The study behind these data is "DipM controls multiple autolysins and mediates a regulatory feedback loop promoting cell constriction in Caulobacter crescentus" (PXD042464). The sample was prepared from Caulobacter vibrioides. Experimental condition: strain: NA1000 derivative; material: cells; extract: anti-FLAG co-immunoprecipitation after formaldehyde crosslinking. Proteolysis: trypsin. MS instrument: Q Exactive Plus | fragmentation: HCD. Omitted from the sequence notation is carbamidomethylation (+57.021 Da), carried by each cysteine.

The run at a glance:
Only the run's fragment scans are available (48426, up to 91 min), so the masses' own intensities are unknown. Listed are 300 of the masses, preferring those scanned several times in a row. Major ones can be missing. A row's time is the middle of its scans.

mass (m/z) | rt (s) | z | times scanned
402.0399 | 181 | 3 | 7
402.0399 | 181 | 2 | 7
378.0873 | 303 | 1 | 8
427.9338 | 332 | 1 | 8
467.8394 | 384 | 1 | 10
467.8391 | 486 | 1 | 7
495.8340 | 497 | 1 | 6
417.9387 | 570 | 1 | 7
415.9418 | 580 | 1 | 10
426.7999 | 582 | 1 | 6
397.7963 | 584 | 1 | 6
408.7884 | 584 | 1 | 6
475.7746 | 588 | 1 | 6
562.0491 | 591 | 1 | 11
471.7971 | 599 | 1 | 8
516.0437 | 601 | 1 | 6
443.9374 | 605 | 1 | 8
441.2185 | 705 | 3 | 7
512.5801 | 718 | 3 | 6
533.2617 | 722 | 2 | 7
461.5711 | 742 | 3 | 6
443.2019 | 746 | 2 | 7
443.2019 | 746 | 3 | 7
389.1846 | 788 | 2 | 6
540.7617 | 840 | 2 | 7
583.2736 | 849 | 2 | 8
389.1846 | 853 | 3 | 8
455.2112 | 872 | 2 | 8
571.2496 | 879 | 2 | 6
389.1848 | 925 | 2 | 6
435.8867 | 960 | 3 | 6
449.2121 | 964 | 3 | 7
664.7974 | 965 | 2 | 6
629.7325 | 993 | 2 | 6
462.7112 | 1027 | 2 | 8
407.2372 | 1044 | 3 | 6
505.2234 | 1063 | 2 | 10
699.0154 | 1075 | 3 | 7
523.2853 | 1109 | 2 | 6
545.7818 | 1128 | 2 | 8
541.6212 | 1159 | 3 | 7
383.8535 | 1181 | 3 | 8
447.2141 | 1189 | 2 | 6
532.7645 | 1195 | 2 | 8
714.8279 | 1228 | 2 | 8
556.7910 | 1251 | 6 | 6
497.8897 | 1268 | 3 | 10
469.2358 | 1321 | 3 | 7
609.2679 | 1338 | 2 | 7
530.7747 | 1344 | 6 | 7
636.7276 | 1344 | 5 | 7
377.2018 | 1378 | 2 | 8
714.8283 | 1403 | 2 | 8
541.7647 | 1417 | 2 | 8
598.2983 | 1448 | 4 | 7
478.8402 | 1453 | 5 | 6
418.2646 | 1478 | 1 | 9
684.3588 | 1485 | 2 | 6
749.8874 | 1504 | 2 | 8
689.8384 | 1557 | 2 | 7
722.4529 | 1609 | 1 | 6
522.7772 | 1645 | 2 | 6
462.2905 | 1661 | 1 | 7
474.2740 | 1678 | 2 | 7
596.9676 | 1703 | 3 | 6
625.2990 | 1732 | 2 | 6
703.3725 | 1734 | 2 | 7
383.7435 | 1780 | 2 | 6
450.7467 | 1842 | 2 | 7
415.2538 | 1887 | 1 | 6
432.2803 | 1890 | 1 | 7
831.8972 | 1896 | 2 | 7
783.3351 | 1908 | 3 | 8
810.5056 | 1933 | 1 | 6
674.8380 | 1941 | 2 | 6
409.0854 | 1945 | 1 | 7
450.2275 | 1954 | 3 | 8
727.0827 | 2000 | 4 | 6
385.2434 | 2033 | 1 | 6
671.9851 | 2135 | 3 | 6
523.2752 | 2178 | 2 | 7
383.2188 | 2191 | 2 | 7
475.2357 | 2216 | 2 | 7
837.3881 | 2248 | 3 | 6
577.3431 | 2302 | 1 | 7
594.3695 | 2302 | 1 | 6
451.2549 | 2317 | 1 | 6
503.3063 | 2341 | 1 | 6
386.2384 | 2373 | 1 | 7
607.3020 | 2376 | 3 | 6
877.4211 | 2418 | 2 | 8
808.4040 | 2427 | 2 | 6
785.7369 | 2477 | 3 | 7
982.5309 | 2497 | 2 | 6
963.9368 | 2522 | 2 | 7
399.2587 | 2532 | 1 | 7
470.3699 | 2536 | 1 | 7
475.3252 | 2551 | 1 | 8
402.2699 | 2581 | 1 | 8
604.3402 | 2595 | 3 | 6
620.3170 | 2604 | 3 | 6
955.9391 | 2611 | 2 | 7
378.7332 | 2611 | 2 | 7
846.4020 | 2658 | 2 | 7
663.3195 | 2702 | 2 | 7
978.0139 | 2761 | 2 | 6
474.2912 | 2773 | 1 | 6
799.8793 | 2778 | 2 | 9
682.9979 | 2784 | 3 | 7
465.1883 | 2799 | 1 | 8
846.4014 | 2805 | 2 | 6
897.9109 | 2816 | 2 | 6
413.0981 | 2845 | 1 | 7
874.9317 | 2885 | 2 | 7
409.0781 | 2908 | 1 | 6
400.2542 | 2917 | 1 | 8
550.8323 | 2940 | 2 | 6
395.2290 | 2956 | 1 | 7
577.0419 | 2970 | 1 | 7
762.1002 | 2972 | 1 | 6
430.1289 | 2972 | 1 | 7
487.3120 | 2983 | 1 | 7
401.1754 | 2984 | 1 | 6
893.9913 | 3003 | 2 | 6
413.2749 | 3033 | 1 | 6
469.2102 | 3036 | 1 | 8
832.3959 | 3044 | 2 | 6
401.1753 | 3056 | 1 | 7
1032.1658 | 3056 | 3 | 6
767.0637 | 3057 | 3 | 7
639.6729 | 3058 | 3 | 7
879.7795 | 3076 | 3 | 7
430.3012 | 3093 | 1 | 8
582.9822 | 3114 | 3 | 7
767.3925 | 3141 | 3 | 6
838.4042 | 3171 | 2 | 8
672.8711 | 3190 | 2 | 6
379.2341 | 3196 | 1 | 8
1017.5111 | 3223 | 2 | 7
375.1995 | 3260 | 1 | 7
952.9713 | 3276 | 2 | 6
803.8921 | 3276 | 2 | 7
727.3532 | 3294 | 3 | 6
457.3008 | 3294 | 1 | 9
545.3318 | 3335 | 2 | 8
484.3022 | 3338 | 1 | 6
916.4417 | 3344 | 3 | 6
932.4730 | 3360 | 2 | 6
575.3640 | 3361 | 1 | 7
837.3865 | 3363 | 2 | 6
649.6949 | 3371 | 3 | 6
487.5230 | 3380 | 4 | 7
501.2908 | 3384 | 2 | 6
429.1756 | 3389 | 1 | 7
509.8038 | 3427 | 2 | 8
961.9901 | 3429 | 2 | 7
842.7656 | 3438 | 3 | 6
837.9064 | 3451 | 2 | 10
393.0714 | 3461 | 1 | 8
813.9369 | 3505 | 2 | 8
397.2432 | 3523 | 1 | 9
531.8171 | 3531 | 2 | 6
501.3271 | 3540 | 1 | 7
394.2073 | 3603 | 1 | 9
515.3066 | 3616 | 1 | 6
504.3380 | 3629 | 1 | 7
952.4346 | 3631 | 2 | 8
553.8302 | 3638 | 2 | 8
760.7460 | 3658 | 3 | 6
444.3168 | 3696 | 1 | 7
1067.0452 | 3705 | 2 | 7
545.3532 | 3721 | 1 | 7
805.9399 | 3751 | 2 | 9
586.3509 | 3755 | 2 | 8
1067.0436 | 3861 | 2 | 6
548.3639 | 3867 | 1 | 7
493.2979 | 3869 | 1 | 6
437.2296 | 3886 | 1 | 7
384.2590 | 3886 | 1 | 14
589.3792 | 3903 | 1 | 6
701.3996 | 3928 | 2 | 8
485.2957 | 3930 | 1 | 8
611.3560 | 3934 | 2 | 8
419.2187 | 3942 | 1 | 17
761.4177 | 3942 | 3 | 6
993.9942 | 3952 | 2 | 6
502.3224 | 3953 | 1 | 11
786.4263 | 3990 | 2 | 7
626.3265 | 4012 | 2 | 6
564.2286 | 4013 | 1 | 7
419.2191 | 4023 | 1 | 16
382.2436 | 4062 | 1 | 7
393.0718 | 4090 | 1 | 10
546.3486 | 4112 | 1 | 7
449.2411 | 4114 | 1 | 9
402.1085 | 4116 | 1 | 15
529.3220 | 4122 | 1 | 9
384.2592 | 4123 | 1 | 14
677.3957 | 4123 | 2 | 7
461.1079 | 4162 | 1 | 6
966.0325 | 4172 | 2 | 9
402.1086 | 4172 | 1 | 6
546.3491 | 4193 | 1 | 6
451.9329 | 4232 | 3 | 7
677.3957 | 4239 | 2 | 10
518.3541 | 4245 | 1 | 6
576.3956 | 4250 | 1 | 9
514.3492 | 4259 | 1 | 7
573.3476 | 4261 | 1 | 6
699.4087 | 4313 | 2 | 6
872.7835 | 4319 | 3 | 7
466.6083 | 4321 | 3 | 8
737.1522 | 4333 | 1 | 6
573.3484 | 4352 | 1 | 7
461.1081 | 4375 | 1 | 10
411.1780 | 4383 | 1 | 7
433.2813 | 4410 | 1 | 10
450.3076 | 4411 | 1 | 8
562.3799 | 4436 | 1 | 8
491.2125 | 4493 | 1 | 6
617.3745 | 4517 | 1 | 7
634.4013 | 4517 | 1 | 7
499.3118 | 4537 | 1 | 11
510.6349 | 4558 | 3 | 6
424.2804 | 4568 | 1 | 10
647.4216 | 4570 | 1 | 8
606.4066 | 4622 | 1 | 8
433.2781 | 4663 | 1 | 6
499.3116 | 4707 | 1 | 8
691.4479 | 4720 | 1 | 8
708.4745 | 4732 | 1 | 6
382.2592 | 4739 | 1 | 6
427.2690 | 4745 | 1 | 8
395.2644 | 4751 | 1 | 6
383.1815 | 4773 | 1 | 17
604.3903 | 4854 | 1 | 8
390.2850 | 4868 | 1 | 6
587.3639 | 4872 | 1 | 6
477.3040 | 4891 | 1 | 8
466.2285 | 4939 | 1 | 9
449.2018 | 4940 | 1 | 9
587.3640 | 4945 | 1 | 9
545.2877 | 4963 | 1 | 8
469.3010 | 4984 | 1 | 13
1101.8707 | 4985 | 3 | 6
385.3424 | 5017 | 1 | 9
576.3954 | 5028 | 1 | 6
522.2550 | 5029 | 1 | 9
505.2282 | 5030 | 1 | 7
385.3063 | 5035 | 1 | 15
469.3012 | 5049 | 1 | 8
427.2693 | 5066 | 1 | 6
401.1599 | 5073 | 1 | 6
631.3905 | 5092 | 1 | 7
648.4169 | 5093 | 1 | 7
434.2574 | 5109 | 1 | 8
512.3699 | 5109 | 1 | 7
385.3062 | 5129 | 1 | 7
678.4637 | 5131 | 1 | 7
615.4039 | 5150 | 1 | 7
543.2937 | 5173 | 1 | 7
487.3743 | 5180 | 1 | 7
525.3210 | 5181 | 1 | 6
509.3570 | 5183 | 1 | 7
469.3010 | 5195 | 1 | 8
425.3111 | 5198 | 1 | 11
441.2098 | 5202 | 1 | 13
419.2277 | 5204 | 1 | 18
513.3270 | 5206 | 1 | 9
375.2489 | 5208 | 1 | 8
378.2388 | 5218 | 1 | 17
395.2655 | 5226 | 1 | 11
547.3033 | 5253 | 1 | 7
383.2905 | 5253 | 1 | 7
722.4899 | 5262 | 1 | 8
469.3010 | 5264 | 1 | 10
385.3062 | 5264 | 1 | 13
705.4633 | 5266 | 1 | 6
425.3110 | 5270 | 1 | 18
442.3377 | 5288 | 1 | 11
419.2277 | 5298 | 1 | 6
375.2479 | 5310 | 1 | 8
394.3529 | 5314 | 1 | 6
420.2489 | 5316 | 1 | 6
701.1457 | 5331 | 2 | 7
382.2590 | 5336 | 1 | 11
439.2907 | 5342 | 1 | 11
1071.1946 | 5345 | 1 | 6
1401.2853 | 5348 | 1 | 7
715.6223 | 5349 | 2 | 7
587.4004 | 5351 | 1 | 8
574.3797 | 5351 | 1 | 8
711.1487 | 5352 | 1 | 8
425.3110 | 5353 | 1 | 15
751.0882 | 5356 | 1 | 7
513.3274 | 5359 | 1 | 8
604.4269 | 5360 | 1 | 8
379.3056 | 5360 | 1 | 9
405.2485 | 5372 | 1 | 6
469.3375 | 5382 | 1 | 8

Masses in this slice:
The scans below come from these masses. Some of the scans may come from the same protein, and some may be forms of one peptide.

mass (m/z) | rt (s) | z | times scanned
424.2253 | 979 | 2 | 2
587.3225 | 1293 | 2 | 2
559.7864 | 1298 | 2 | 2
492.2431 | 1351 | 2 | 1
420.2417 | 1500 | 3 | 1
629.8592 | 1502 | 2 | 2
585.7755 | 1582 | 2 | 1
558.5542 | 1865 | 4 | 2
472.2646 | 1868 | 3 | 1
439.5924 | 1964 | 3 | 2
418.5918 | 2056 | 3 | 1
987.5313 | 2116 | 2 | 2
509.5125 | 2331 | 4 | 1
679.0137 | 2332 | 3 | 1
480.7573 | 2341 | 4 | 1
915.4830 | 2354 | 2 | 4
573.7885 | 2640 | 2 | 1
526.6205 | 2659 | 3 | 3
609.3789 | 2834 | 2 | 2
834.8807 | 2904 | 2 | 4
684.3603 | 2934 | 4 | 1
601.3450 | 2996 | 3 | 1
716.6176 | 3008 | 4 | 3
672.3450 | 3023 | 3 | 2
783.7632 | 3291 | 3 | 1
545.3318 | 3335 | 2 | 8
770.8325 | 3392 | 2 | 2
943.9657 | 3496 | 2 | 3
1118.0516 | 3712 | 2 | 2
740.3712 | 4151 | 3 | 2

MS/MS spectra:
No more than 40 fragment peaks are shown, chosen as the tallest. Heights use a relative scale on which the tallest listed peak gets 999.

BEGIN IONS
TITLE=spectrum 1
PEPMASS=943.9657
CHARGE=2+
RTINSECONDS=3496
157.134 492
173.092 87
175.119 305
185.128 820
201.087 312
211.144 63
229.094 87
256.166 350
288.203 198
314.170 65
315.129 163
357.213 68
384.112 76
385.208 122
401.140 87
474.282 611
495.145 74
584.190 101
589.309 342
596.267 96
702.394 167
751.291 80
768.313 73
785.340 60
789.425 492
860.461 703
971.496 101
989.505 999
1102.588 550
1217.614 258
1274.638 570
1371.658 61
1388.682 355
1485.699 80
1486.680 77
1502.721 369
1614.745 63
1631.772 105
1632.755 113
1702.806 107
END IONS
Best match: ALAENNGDIEASIDWLR
Assignment confidence: 99%
Other possibilities: none found
From: Elongation factor Ts (tsf, B8GWS2)
Peak annotations: 157.134 is a2, 173.092 is int AE-CO, 175.119 is y1, 185.128 is b2, 201.087 is int AE, 229.094 is int NN, 256.166 is b3, 288.203 is y2, 314.170 is int LAE, 315.129 is int AEN, 357.213 is a4, 385.208 is b4, 401.140 is int NNGD, 474.282 is y3, 589.309 is y4, 596.267 is b6-NH3, 702.394 is y5, 768.313 is b8-NH3, 785.340 is b8, 789.425 is y6, 860.461 is y7, 971.496 is y8-H2O, 989.505 is y8, 1102.588 is y9, 1217.614 is y10, 1274.638 is y11, 1371.658 is y12-NH3, 1388.682 is y12, 1485.699 is y13-NH3, 1502.721 is y13, 1614.745 is y14-NH3, 1631.772 is y14, 1702.806 is y15

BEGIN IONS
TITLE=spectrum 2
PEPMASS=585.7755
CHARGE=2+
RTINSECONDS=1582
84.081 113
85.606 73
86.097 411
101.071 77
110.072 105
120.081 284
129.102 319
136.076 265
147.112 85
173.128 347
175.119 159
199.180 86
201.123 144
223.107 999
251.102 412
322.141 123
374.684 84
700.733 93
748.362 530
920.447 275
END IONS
Best match: SYATPEEFAR
Assignment confidence: 90%
Other possibilities: none found
From: Cation/multidrug efflux pump, AcrB family (acrB3, A0A0H3C7I8)
Peak annotations: 120.081 is Imm-F, 136.076 is Imm-Y, 175.119 is y1, 223.107 is a2, 251.102 is b2, 322.141 is b3, 374.684 is y6(2+), 748.362 is y6, 920.447 is y8

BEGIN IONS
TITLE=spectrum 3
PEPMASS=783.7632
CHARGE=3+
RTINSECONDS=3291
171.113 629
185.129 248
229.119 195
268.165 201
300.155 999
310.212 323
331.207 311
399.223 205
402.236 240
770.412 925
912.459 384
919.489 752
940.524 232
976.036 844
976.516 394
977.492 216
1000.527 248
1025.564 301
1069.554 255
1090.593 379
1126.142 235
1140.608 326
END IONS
Best match: VAEVIAAERPDVVALQELDVGR
Assignment confidence: 90%
Other possibilities: none found
From: Endonuclease/exonuclease/phosphatase family protein (CCNA_00557, A0A0H3C408)
Peak annotations: 171.113 is b2, 185.129 is int IA, 229.119 is int EV, 300.155 is b3, 331.207 is y3, 399.223 is b4, 919.489 is y17(2+), 976.036 is y18(2+), 1000.527 is y9, 1025.564 is y19(2+)

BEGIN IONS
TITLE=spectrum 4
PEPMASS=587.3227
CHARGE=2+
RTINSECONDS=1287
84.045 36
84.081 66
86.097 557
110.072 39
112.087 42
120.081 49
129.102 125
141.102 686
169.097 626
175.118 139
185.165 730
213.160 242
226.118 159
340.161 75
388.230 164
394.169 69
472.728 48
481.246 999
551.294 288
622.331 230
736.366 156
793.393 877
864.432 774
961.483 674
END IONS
Best match: LVPAGNAYVNR
Assignment confidence: 99%
Other possibilities: none found
From: Bifunctional protein PutA (putA, A0A0H3C5Q1)
Peak annotations: 86.097 is Imm-L/I, 112.087 is Imm-R-NH3, 141.102 is int PA-CO, 169.097 is int PA, 175.118 is y1, 185.165 is a2, 213.160 is b2, 226.118 is int PAG, 340.161 is int PAGN, 388.230 is y3, 472.728 is y9-NH3(2+), 481.246 is y9(2+), 551.294 is y4, 622.331 is y5, 793.393 is y7, 864.432 is y8, 961.483 is y9

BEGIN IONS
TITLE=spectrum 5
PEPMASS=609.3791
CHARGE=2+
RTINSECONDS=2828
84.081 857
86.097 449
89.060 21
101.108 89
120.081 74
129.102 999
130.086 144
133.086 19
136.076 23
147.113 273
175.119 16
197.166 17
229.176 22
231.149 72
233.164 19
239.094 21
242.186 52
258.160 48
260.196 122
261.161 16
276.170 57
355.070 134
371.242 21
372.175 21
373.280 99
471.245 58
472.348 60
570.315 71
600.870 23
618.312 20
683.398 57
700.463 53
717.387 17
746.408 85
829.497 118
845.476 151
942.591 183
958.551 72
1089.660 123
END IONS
Best match: KFLEEVVLLK
Assignment confidence: 99%
Other possibilities: none found
From: Elongation factor Ts (tsf, B8GWS2)
Peak annotations: 84.081 is Imm-K-NH3, 86.097 is Imm-L/I, 101.108 is a1, 120.081 is Imm-F, 129.102 is y1-H2O, 130.086 is y1-NH3, 147.113 is y1, 233.164 is int FL-CO, 242.186 is y2-H2O, 258.160 is b2-H2O, 260.196 is y2, 261.161 is int FL, 276.170 is b2, 371.242 is b3-H2O, 372.175 is int LEE, 373.280 is y3, 471.245 is int LEEV, 472.348 is y4, 600.870 is precursor-NH3(2+), 700.463 is y6, 746.408 is b6, 829.497 is y7, 845.476 is b7, 942.591 is y8, 958.551 is b8, 1089.660 is y9

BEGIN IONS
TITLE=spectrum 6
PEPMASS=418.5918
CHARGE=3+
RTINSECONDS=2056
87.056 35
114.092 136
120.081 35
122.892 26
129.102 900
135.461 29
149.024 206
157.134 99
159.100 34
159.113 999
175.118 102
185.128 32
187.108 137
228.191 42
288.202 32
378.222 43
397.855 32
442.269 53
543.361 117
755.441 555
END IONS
Best match: SVALKPDAALLR
Assignment confidence: 99%
Other possibilities: none found
From: Zinc metalloprotease (CCNA_01955, A0A0H3C7U4)
Peak annotations: 157.134 is int AL-CO, 159.113 is a2, 175.118 is y1, 185.128 is int AL, 187.108 is b2, 288.202 is y2, 378.222 is y7(2+), 442.269 is y8(2+), 543.361 is y5, 755.441 is y7

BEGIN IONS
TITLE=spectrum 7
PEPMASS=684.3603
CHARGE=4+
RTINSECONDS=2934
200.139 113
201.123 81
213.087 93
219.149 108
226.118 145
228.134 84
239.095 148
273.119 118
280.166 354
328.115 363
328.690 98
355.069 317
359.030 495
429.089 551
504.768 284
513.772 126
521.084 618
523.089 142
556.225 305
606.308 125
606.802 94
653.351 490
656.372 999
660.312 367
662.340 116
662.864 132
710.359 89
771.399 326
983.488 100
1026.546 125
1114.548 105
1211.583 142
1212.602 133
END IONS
Best match: KIAM[+15.9949]HVAATSPLSLSPDDLDPAAIER
Assignment confidence: 60%
Other possibilities: none found
From: Elongation factor Ts (tsf, B8GWS2), if the peptide is right
Peak annotations: 201.123 is int LS, 213.087 is int PD, 280.166 is y5(2+), 328.115 is int PDD, 328.690 is y6(2+), 504.768 is b10-H2O(2+), 513.772 is b10(2+), 556.225 is int PDDLD, 606.308 is y11(2+), 653.351 is b13-H2O(2+), 656.372 is y6, 771.399 is y7, 1026.546 is b10, 1114.548 is y10, 1211.583 is y11

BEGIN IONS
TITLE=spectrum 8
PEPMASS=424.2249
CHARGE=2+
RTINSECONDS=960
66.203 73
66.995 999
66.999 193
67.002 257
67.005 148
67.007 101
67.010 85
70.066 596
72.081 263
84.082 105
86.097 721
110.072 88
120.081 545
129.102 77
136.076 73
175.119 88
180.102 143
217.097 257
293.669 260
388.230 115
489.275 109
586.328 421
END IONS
Best match: FNPTAAAR
Assignment confidence: 99%
Other possibilities: none found
From: Sodium export permease protein (CCNA_03407, A0A0H3CBI4)
Peak annotations: 70.066 is Imm-P, 120.081 is Imm-F, 175.119 is y1, 293.669 is y6(2+), 388.230 is y4, 489.275 is y5, 586.328 is y6

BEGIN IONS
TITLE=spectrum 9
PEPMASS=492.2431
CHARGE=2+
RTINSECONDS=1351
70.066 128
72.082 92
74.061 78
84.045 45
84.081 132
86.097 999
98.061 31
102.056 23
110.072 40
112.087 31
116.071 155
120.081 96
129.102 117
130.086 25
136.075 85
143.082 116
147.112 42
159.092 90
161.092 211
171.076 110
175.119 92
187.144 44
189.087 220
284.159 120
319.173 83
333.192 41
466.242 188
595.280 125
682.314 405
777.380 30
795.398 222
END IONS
Best match: STLSEFGSR
Assignment confidence: 99%
Other possibilities: none found
From: Glycosyltransferase (CCNA_00466, A0A0H3C5G9)
Peak annotations: 74.061 is Imm-T, 84.045 is Imm-E-H2O, 86.097 is Imm-L/I, 102.056 is Imm-E, 112.087 is Imm-R-NH3, 120.081 is Imm-F, 161.092 is a2, 171.076 is b2-H2O, 175.119 is y1, 189.087 is b2, 284.159 is b3-H2O, 319.173 is y3, 466.242 is y4, 595.280 is y5, 682.314 is y6, 777.380 is y7-H2O, 795.398 is y7

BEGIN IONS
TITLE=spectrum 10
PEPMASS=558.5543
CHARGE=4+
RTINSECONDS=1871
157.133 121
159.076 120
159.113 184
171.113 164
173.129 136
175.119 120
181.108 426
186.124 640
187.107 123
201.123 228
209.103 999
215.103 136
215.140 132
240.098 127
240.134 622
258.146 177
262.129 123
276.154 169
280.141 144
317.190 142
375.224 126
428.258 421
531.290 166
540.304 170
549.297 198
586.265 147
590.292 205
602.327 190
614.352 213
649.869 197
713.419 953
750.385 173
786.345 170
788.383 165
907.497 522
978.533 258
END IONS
Best match: EKAVFTEQALESGKPAAVVEK
Assignment confidence: 90%
Other possibilities: none found
From: Elongation factor Ts (tsf, B8GWS2)
Peak annotations: 240.134 is b2-H2O, 258.146 is b2, 276.154 is y2, 375.224 is y3, 428.258 is b4, 549.297 is y11-NH3(2+), 614.352 is y12(2+), 649.869 is y13(2+), 713.419 is y7, 788.383 is b7-NH3, 978.533 is b19(2+)

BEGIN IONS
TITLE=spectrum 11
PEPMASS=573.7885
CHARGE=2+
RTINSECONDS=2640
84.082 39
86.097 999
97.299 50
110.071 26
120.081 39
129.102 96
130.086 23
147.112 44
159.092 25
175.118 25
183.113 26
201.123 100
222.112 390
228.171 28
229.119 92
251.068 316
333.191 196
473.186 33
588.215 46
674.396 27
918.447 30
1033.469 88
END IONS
Best match: IDEDDLIWK
Assignment confidence: 99%
Other possibilities: none found
From: Peptidyl-tRNA hydrolase family protein ArfB (arfB, A0A0H3C7J9)
Peak annotations: 84.082 is Imm-K-NH3, 86.097 is Imm-L/I, 129.102 is y1-H2O, 130.086 is y1-NH3, 147.112 is y1, 159.092 is Imm-W, 201.123 is a2, 229.119 is b2, 333.191 is y2, 473.186 is b4, 588.215 is b5, 674.396 is y5, 918.447 is y7, 1033.469 is y8

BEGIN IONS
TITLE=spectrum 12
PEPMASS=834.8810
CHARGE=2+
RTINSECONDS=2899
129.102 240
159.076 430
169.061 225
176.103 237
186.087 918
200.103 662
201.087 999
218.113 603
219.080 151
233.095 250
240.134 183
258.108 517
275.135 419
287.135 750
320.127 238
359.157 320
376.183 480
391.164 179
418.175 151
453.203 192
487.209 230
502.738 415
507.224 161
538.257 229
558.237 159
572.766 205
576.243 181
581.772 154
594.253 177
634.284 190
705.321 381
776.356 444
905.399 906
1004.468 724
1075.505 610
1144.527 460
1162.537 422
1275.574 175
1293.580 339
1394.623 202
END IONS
Best match: KQDDFAAEVASMTGQA
Assignment confidence: 99%
Other possibilities: none found
From: Elongation factor Ts (tsf, B8GWS2)
Peak annotations: 159.076 is int AS, 186.087 is int GQ, 200.103 is y2-H2O, 201.087 is y2-NH3, 218.113 is y2, 219.080 is int SM, 233.095 is int MT, 240.134 is b2-NH3, 258.108 is y3-NH3, 275.135 is y3, 287.135 is int TGQ, 320.127 is int SMT, 359.157 is y4-NH3, 376.183 is y4, 391.164 is int ASMT, 418.175 is int MTGQ, 453.203 is b8(2+), 487.209 is b4, 502.738 is b9(2+), 507.224 is y5, 538.257 is b10(2+), 572.766 is b11-H2O(2+), 576.243 is y6-H2O, 581.772 is b11(2+), 594.253 is y6, 634.284 is b5, 705.321 is b6, 776.356 is b7, 905.399 is b8, 1004.468 is b9, 1075.505 is b10, 1144.527 is b11-H2O, 1162.537 is b11, 1275.574 is b12-H2O, 1293.580 is b12, 1394.623 is b13

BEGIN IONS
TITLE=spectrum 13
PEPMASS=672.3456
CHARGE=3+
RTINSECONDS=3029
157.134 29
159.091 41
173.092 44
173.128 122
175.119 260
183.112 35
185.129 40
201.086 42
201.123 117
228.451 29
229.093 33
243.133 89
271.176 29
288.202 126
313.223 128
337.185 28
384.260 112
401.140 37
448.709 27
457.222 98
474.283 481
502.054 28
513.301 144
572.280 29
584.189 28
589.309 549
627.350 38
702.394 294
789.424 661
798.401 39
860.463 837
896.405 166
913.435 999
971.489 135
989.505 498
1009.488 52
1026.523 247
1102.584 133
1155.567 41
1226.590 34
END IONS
Relative to scan 1, the neutral mass is about 128.10 Da heavier. The peaks in common include that scan's y2, y3, y4, y5, y6, y7, y8 and y9. Moved by the same mass: that scan's b2 to 313.223 (b3 here), b3 to 384.260 (b4 here), b4 to 513.301 (b5 here), b8 to 913.435 (b9 here).
Best match: KALAENNGDIEASIDWLR
Assignment confidence: 99%
Other possibilities: none found
From: Elongation factor Ts (tsf, B8GWS2)
Peak annotations: 157.134 is int AL-CO, 159.091 is Imm-W, 173.092 is int AE-CO, 173.128 is int SI-CO, 175.119 is y1, 183.112 is b2-NH3, 185.129 is int AL, 201.086 is int AE, 201.123 is int SI, 229.093 is int NN, 243.133 is int IE, 271.176 is y2-NH3, 288.202 is y2, 313.223 is b3, 384.260 is b4, 401.140 is int NNGD, 448.709 is b9-NH3(2+), 457.222 is b9(2+), 474.283 is y3, 513.301 is b5, 572.280 is y4-NH3, 589.309 is y4, 627.350 is b6, 702.394 is y5, 789.424 is y6, 860.463 is y7, 896.405 is b9-NH3, 913.435 is b9, 971.489 is y8-H2O, 989.505 is y8, 1009.488 is b10-NH3, 1026.523 is b10, 1102.584 is y9, 1155.567 is b11, 1226.590 is b12

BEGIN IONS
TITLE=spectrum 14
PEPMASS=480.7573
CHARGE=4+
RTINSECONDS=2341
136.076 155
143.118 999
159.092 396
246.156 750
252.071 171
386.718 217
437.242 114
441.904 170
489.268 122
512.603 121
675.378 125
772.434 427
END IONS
Best match: AVENALHGLGWPSVKDAR
Assignment confidence: 60%
Other possibilities: none found
From: Phosphoribosylformylglycinamidine synthase subunit PurS (purS, A0A0H3CCH0), if the peptide is right
Peak annotations: 143.118 is a2, 159.092 is Imm-W, 246.156 is y2, 386.718 is y7(2+), 675.378 is y6, 772.434 is y7

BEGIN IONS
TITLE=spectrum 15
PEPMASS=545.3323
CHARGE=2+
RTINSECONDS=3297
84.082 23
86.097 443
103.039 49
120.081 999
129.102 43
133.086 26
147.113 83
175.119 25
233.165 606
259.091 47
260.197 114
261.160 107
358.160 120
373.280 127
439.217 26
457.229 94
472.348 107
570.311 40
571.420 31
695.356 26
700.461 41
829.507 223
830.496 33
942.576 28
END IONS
Against scan 5, this peptide measures about 128.09 Da lighter. The peaks in common include scan 5's y1, y2, y3, y4, y6, y7 and y8.
Best match: FLEEVVLLK
Assignment confidence: 99%
Other possibilities: none found
From: Elongation factor Ts (tsf, B8GWS2)
Peak annotations: 84.082 is Imm-K-NH3, 86.097 is Imm-L/I, 120.081 is Imm-F, 129.102 is y1-H2O, 147.113 is y1, 233.165 is a2, 259.091 is int EE, 260.197 is y2, 261.160 is b2, 358.160 is int EEV, 373.280 is y3, 457.229 is int EEVV, 472.348 is y4, 571.420 is y5, 700.461 is y6, 829.507 is y7, 942.576 is y8

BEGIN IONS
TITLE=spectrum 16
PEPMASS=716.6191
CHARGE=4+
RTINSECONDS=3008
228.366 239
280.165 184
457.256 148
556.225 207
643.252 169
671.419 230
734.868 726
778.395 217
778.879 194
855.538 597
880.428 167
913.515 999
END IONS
Best match: IAM[+15.9949]HVAATSPLSLSPDDLDPAAIEREK
Assignment confidence: 60%
Other possibilities: none found
From: Elongation factor Ts (tsf, B8GWS2), if the peptide is right
Peak annotations: 457.256 is y8(2+), 556.225 is int PDDLD, 734.868 is y13(2+), 778.395 is y14(2+), 880.428 is b9-H2O, 913.515 is y8

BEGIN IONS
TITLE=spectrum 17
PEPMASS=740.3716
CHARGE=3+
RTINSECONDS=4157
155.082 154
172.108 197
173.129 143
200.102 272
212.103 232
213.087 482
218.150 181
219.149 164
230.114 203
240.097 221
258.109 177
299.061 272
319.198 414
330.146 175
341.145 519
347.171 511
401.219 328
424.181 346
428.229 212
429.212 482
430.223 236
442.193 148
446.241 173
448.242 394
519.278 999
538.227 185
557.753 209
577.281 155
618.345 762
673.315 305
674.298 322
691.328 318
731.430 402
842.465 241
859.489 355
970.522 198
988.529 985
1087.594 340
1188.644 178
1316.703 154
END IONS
Best match: QAFVMNPDQTVEQLVAETAK
Assignment confidence: 99%
Other possibilities: none found
From: Elongation factor Ts (tsf, B8GWS2)
Peak annotations: 172.108 is a2, 200.102 is b2, 212.103 is int NP, 213.087 is int PD, 218.150 is y2, 230.114 is int QT, 240.097 is int EQ-H2O, 258.109 is int EQ, 319.198 is y3, 330.146 is b3-NH3, 341.145 is int PDQ, 347.171 is b3, 428.229 is b4-H2O, 429.212 is b4-NH3, 442.193 is int PDQT, 446.241 is b4, 448.242 is y4, 519.278 is y5, 577.281 is b5, 618.345 is y6, 673.315 is b6-H2O, 674.298 is b6-NH3, 691.328 is b6, 731.430 is y7, 842.465 is y8-NH3, 859.489 is y8, 970.522 is y9-H2O, 988.529 is y9, 1087.594 is y10, 1188.644 is y11, 1316.703 is y12

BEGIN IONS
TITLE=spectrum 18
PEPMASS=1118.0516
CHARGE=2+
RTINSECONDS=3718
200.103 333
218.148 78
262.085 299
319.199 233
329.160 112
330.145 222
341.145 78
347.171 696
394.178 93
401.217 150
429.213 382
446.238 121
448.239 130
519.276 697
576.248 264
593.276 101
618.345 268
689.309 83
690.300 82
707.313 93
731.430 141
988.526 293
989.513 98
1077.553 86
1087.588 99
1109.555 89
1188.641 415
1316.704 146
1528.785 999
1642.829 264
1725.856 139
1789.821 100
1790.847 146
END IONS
Relative to scan 17, the neutral mass is about 16.00 Da heavier. The peaks in common include scan 17's y4, y5, y6, y7, y9, y10, y11 and y12. Moved by the same mass: that scan's b5 to 593.276, b6 to 707.313.
Best match: QAFVM[+15.9949]NPDQTVEQLVAETAK
Assignment confidence: 99%
Other possibilities: none found
From: Elongation factor Ts (tsf, B8GWS2)
Peak annotations: 200.103 is b2, 218.148 is y2, 262.085 is int M[+15.9949]N, 319.199 is y3, 329.160 is b3-H2O, 330.145 is b3-NH3, 341.145 is int PDQ, 347.171 is b3, 394.178 is int FVM[+15.9949], 429.213 is b4-NH3, 446.238 is b4, 448.239 is y4, 519.276 is y5, 576.248 is b5-NH3, 593.276 is b5, 618.345 is y6, 689.309 is b6-H2O, 707.313 is b6, 731.430 is y7, 988.526 is y9, 1087.588 is y10, 1188.641 is y11, 1316.704 is y12, 1528.785 is y14, 1642.829 is y15, 1725.856 is y16-CH4SO

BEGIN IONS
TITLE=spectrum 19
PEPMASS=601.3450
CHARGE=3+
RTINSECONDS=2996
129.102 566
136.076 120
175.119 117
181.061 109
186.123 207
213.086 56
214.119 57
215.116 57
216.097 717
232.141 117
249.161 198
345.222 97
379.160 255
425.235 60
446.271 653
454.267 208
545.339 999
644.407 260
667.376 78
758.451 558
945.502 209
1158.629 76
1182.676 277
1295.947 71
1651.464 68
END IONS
Best match: SQYIKPDLVNVVTLGR
Assignment confidence: 99%
Other possibilities: none found
From: Glycosyltransferase (CCNA_00466, A0A0H3C5G9)
Peak annotations: 136.076 is Imm-Y, 175.119 is y1, 186.123 is int VN-CO, 213.086 is int PD, 214.119 is int VN, 215.116 is y2-NH3, 216.097 is b2, 232.141 is y2, 345.222 is y3, 379.160 is b3, 446.271 is y4, 454.267 is int IKPD, 545.339 is y5, 644.407 is y6, 758.451 is y7, 945.502 is b8, 1182.676 is y11

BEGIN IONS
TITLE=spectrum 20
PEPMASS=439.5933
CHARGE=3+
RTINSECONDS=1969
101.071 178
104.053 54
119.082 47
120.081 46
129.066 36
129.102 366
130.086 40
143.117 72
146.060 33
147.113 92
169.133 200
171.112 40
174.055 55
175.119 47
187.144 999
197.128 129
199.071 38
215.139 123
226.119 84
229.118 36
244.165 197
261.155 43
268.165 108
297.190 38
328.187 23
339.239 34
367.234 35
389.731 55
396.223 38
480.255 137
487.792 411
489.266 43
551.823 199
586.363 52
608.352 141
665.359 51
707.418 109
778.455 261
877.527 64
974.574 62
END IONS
Best match: TLGAPVAVKGFTR
Assignment confidence: 99%
Other possibilities: none found
From: Elongation factor Ts (tsf, B8GWS2)
Peak annotations: 101.071 is int GA-CO, 120.081 is Imm-F, 129.066 is int GA, 143.117 is int LG-CO, 171.112 is int LG, 175.119 is y1, 187.144 is a2, 197.128 is b2-H2O, 215.139 is b2, 226.119 is int GAP, 244.165 is a3, 268.165 is int APV, 367.234 is int PVAV, 389.731 is y7(2+), 480.255 is y4, 487.792 is y9(2+), 551.823 is y11(2+), 608.352 is y5, 707.418 is y6, 778.455 is y7, 877.527 is y8, 974.574 is y9

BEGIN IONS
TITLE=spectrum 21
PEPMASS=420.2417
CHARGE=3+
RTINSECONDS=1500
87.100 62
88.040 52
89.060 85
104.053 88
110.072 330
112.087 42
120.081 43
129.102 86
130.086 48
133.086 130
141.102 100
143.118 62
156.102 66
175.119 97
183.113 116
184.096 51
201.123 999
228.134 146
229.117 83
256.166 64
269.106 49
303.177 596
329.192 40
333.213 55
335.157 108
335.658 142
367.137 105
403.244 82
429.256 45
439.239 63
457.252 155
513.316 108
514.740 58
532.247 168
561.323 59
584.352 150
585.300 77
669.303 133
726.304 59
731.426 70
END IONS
Best match: RVNSAGLDLSVK
Assignment confidence: 90%
Other possibilities: none found
From: Bifunctional protein PutA (putA, A0A0H3C5Q1)
Peak annotations: 88.040 is Imm-D, 112.087 is Imm-R-NH3, 120.081 is b2-NH3(2+), 129.102 is y1-H2O, 130.086 is y1-NH3, 329.192 is y6-NH3(2+), 333.213 is y3, 429.256 is a4, 439.239 is b4-H2O, 457.252 is b4, 561.323 is y5, 585.300 is b6, 731.426 is y7

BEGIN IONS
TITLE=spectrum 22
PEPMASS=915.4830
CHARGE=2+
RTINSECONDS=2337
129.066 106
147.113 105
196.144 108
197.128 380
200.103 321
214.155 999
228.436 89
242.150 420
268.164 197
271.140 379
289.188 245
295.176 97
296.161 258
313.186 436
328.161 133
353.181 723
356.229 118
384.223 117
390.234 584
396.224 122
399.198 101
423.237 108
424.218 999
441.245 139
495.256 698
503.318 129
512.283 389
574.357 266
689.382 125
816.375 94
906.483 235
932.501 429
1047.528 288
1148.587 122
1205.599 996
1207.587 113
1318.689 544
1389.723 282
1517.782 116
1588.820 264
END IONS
Best match: QIAGAALGTDGSVDAITAAK
Assignment confidence: 99%
Other possibilities: none found
From: Elongation factor Ts (tsf, B8GWS2)
Peak annotations: 129.066 is int AG, 147.113 is y1, 200.103 is int AGA, 214.155 is a2, 242.150 is b2, 271.140 is int AGAA, 289.188 is y3, 295.176 is b3-H2O, 296.161 is b3-NH3, 313.186 is b3, 353.181 is b4-NH3, 390.234 is y4, 423.237 is b5-H2O, 424.218 is b5-NH3, 441.245 is b5, 495.256 is b6-NH3, 503.318 is y5, 512.283 is b6, 574.357 is y6, 689.382 is y7, 906.483 is precursor-H2O(2+), 932.501 is y10, 1047.528 is y11, 1148.587 is y12, 1205.599 is y13, 1318.689 is y14, 1389.723 is y15, 1517.782 is y17, 1588.820 is y18

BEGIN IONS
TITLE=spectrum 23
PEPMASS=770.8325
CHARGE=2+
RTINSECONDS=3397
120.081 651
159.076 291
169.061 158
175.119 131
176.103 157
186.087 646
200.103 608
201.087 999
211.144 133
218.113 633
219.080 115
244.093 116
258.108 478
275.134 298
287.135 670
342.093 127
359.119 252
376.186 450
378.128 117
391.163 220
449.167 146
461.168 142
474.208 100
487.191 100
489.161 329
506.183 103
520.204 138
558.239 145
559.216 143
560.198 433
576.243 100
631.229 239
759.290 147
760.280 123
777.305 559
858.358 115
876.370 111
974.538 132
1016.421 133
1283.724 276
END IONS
Compared with scan 12, the neutral mass is about 128.10 Da lighter. Shared peaks include that scan's y2, y3 and y4. Shifted by that mass: scan 12's b4 to 359.119 (b3 here), b5 to 506.183 (b4 here), b8 to 777.305 (b7 here), b9 to 876.370 (b8 here).
Best match: QDDFAAEVASMTGQA
Assignment confidence: 99%
Other possibilities: none found
From: Elongation factor Ts (tsf, B8GWS2)
Peak annotations: 120.081 is Imm-F, 159.076 is int AS, 186.087 is int GQ, 200.103 is y2-H2O, 201.087 is y2-NH3, 218.113 is y2, 219.080 is int SM, 244.093 is b2, 258.108 is y3-NH3, 275.134 is y3, 287.135 is int TGQ, 342.093 is b3-NH3, 359.119 is b3, 376.186 is y4, 378.128 is int DDF, 391.163 is int ASMT, 449.167 is int DDFA, 489.161 is b4-NH3, 506.183 is b4, 559.216 is b5-H2O, 560.198 is b5-NH3, 576.243 is y6-H2O, 631.229 is b6-NH3, 759.290 is b7-H2O, 760.280 is b7-NH3, 777.305 is b7, 858.358 is b8-H2O, 876.370 is b8, 1016.421 is b10-H2O

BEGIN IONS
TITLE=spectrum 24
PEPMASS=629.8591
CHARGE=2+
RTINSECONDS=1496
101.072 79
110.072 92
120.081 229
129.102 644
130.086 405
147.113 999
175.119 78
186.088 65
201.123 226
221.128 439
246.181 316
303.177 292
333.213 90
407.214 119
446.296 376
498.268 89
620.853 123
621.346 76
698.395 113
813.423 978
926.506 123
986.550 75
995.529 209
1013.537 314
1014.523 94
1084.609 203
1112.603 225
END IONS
Best match: RVNSAGLDLSVK
Assignment confidence: 90%
Other possibilities: none found
From: Bifunctional protein PutA (putA, A0A0H3C5Q1)
Peak annotations: 129.102 is y1-H2O, 130.086 is y1-NH3, 147.113 is y1, 201.123 is int LS, 246.181 is y2, 333.213 is y3, 407.214 is b8(2+), 446.296 is y4, 498.268 is b10-H2O(2+), 620.853 is precursor-H2O(2+), 621.346 is precursor-NH3(2+), 698.395 is b7, 813.423 is b8, 926.506 is b9, 995.529 is b10-H2O, 1013.537 is b10, 1084.609 is y11-H2O, 1112.603 is b11

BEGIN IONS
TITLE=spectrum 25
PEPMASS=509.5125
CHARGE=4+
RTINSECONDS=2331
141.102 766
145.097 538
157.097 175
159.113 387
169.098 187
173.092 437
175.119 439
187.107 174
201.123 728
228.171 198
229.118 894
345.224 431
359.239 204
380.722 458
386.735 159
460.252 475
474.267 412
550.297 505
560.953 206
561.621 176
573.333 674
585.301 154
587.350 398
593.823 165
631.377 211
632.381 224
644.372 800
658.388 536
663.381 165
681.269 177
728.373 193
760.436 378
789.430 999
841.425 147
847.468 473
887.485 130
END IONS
Best match: VSPAPEHMADIDKALDVAR
Assignment confidence: 99%
Other possibilities: none found
From: UDP-2,3-diacylglucosamine pyrophosphatase LpxI (lpxI, Q9A716)
Peak annotations: 159.113 is a2, 169.098 is b2-H2O, 175.119 is y1, 187.107 is b2, 345.224 is y3, 386.735 is y7(2+), 460.252 is y4, 560.953 is y15(3+), 573.333 is y5, 585.301 is y11-NH3(2+), 593.823 is y11(2+), 644.372 is y6, 681.269 is int PEHMAD, 887.485 is y8

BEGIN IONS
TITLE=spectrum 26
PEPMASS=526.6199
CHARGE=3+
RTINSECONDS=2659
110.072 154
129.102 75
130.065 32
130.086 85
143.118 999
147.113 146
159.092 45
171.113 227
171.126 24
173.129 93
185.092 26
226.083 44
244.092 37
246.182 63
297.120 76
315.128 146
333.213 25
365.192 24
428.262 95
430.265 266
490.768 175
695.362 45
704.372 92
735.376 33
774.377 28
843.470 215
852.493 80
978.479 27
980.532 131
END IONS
Best match: AVENALHGLGWPSVK
Assignment confidence: 99%
Other possibilities: none found
From: Phosphoribosylformylglycinamidine synthase subunit PurS (purS, A0A0H3CCH0)
Peak annotations: 110.072 is Imm-H, 129.102 is y1-H2O, 130.086 is y1-NH3, 143.118 is a2, 147.113 is y1, 159.092 is Imm-W, 171.113 is b2, 185.092 is int PS, 226.083 is int EN-H2O, 244.092 is int EN, 246.182 is y2, 297.120 is int ENA-H2O, 315.128 is int ENA, 333.213 is y3, 365.192 is int HGLG, 430.265 is y4, 490.768 is y9(2+), 695.362 is y13-H2O(2+), 704.372 is y13(2+), 735.376 is b7, 843.470 is y8, 980.532 is y9

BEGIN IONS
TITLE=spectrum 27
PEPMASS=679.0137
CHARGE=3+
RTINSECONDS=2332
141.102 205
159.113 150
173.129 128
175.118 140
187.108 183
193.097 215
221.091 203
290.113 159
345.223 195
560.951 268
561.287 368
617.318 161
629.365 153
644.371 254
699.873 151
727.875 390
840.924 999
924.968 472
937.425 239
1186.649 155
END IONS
Same neutral mass as scan 25, at another charge and at about the same time. Recurring here: that scan's b2, y1, y3 and y6.
Best match: VSPAPEHMADIDKALDVAR
Assignment confidence: 90%
Other possibilities: none found
From: UDP-2,3-diacylglucosamine pyrophosphatase LpxI (lpxI, Q9A716)
Peak annotations: 159.113 is a2, 175.118 is y1, 187.108 is b2, 345.223 is y3, 644.371 is y6, 727.875 is y13(2+), 840.924 is y15(2+), 924.968 is y17(2+), 1186.649 is y11

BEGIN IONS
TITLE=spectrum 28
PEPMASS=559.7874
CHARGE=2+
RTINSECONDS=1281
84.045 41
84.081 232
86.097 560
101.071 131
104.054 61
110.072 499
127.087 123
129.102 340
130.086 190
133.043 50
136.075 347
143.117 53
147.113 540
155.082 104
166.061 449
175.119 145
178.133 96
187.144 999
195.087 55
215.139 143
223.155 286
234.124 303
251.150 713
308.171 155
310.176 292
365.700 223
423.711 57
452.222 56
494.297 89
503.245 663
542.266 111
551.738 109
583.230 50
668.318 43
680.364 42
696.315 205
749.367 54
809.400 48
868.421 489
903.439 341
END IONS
Best match: LHGMGEALYK
Assignment confidence: 99%
Other possibilities: none found
From: Bifunctional protein PutA (putA, A0A0H3C5Q1)
Peak annotations: 84.045 is Imm-E-H2O, 84.081 is Imm-K-NH3, 86.097 is Imm-L/I, 104.054 is Imm-M, 110.072 is Imm-H, 129.102 is y1-H2O, 130.086 is y1-NH3, 136.075 is Imm-Y, 147.113 is y1, 195.087 is int HG, 223.155 is a2, 251.150 is b2, 308.171 is b3, 310.176 is y2, 494.297 is y4, 503.245 is y9(2+), 668.318 is a7, 680.364 is y6, 696.315 is b7, 809.400 is b8, 868.421 is y8

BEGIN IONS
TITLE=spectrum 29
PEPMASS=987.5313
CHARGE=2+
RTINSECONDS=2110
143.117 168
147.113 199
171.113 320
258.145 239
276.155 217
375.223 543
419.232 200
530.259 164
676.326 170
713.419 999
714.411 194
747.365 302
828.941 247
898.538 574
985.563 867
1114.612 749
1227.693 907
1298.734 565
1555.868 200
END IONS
Relative to scan 10, the neutral mass is about 257.14 Da lighter. Recurring here: scan 10's y2, y3 and y7. Shifted by that mass: that scan's b4 to 171.113 (b2 here).
Best match: AVFTEQALESGKPAAVVEK
Assignment confidence: 99%
Other possibilities: none found
From: Elongation factor Ts (tsf, B8GWS2)
Peak annotations: 143.117 is a2, 147.113 is y1, 171.113 is b2, 258.145 is y2-H2O, 276.155 is y2, 375.223 is y3, 419.232 is b4, 530.259 is b5-H2O, 676.326 is b6, 713.419 is y7, 747.365 is b7, 828.941 is y16(2+), 898.538 is y9, 985.563 is y10, 1114.612 is y11, 1227.693 is y12, 1298.734 is y13

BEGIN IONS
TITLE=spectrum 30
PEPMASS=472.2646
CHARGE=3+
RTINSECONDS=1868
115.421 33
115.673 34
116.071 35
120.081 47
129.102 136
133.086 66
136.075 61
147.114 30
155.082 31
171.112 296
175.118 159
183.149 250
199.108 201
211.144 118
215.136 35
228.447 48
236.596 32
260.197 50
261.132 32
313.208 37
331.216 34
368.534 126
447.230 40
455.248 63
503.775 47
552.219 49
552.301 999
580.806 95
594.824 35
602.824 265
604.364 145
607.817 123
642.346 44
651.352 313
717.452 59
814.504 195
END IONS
Best match: IPTPINVYGERR
Assignment confidence: 99%
Other possibilities: none found
From: Bifunctional protein PutA (putA, A0A0H3C5Q1)
Peak annotations: 136.075 is Imm-Y, 171.112 is int PT-CO, 175.118 is y1, 183.149 is a2, 199.108 is int PT, 211.144 is b2, 313.208 is y2-H2O, 331.216 is y2, 368.534 is y9(3+), 447.230 is y7(2+), 503.775 is y8(2+), 552.301 is y9(2+), 602.824 is y10(2+), 642.346 is y11-H2O(2+), 651.352 is y11(2+)

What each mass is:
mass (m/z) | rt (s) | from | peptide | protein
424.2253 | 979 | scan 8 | FNPTAAAR | Sodium export permease protein (A0A0H3CBI4)
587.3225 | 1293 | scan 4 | LVPAGNAYVNR | putA
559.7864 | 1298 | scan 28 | LHGMGEALYK | putA
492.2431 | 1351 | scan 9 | STLSEFGSR | Glycosyltransferase (A0A0H3C5G9)
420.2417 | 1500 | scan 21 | RVNSAGLDLSVK | putA
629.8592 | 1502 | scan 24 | RVNSAGLDLSVK | putA
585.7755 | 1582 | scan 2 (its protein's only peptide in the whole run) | SYATPEEFAR | acrB3 (rests on one peptide)
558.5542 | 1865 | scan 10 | EKAVFTEQALESGKPAAVVEK | tsf
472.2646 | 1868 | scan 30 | IPTPINVYGERR | putA
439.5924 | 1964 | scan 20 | TLGAPVAVKGFTR | tsf
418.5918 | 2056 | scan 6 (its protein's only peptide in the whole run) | SVALKPDAALLR | Zinc metalloprotease (A0A0H3C7U4) (rests on one peptide)
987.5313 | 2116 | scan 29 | AVFTEQALESGKPAAVVEK | tsf
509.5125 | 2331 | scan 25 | VSPAPEHMADIDKALDVAR | lpxI
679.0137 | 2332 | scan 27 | VSPAPEHMADIDKALDVAR | lpxI
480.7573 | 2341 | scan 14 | AVENALHGLGWPSVKDAR (uncertain) | purS, if the peptide is right
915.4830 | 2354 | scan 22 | QIAGAALGTDGSVDAITAAK | tsf
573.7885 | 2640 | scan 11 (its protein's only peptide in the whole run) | IDEDDLIWK | arfB (rests on one peptide)
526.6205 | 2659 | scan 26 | AVENALHGLGWPSVK | purS
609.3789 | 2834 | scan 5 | KFLEEVVLLK | tsf
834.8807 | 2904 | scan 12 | KQDDFAAEVASMTGQA | tsf
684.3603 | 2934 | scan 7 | KIAM[+15.9949]HVAATSPLSLSPDDLDPAAIER (uncertain) | tsf, if the peptide is right
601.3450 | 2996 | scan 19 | SQYIKPDLVNVVTLGR | Glycosyltransferase (A0A0H3C5G9)
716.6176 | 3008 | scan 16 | IAM[+15.9949]HVAATSPLSLSPDDLDPAAIEREK (uncertain) | tsf, if the peptide is right
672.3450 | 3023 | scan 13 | KALAENNGDIEASIDWLR | tsf
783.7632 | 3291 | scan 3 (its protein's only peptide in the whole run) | VAEVIAAERPDVVALQELDVGR | Endonuclease/exonuclease/phosphatase family protein (A0A0H3C408) (rests on one peptide)
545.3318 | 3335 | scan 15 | FLEEVVLLK | tsf
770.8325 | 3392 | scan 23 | QDDFAAEVASMTGQA | tsf
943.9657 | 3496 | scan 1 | ALAENNGDIEASIDWLR | tsf
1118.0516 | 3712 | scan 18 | QAFVM[+15.9949]NPDQTVEQLVAETAK | tsf
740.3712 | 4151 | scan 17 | QAFVMNPDQTVEQLVAETAK | tsf

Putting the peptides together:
- Scans 1, 5, 10, 12, 13, 15, 17, 18, 20, 22, 23 and 29: 11 peptides of Elongation factor Ts (tsf, B8GWS2). These scans cover residues 25-42, 99-118, 217-237, 245-287 and 297-312 of its 312 residues. Scans 7 and 16 may belong here too.
- Scans 4, 21, 24, 28 and 30: 4 peptides of Bifunctional protein PutA (putA, A0A0H3C5Q1). These scans cover residues 419-428, 500-522 and 964-974 of its 1029 residues.
- Scans 9 and 19: 2 peptides of Glycosyltransferase (CCNA_00466, A0A0H3C5G9). These scans cover residues 220-235 and 374-382 of its 414 residues.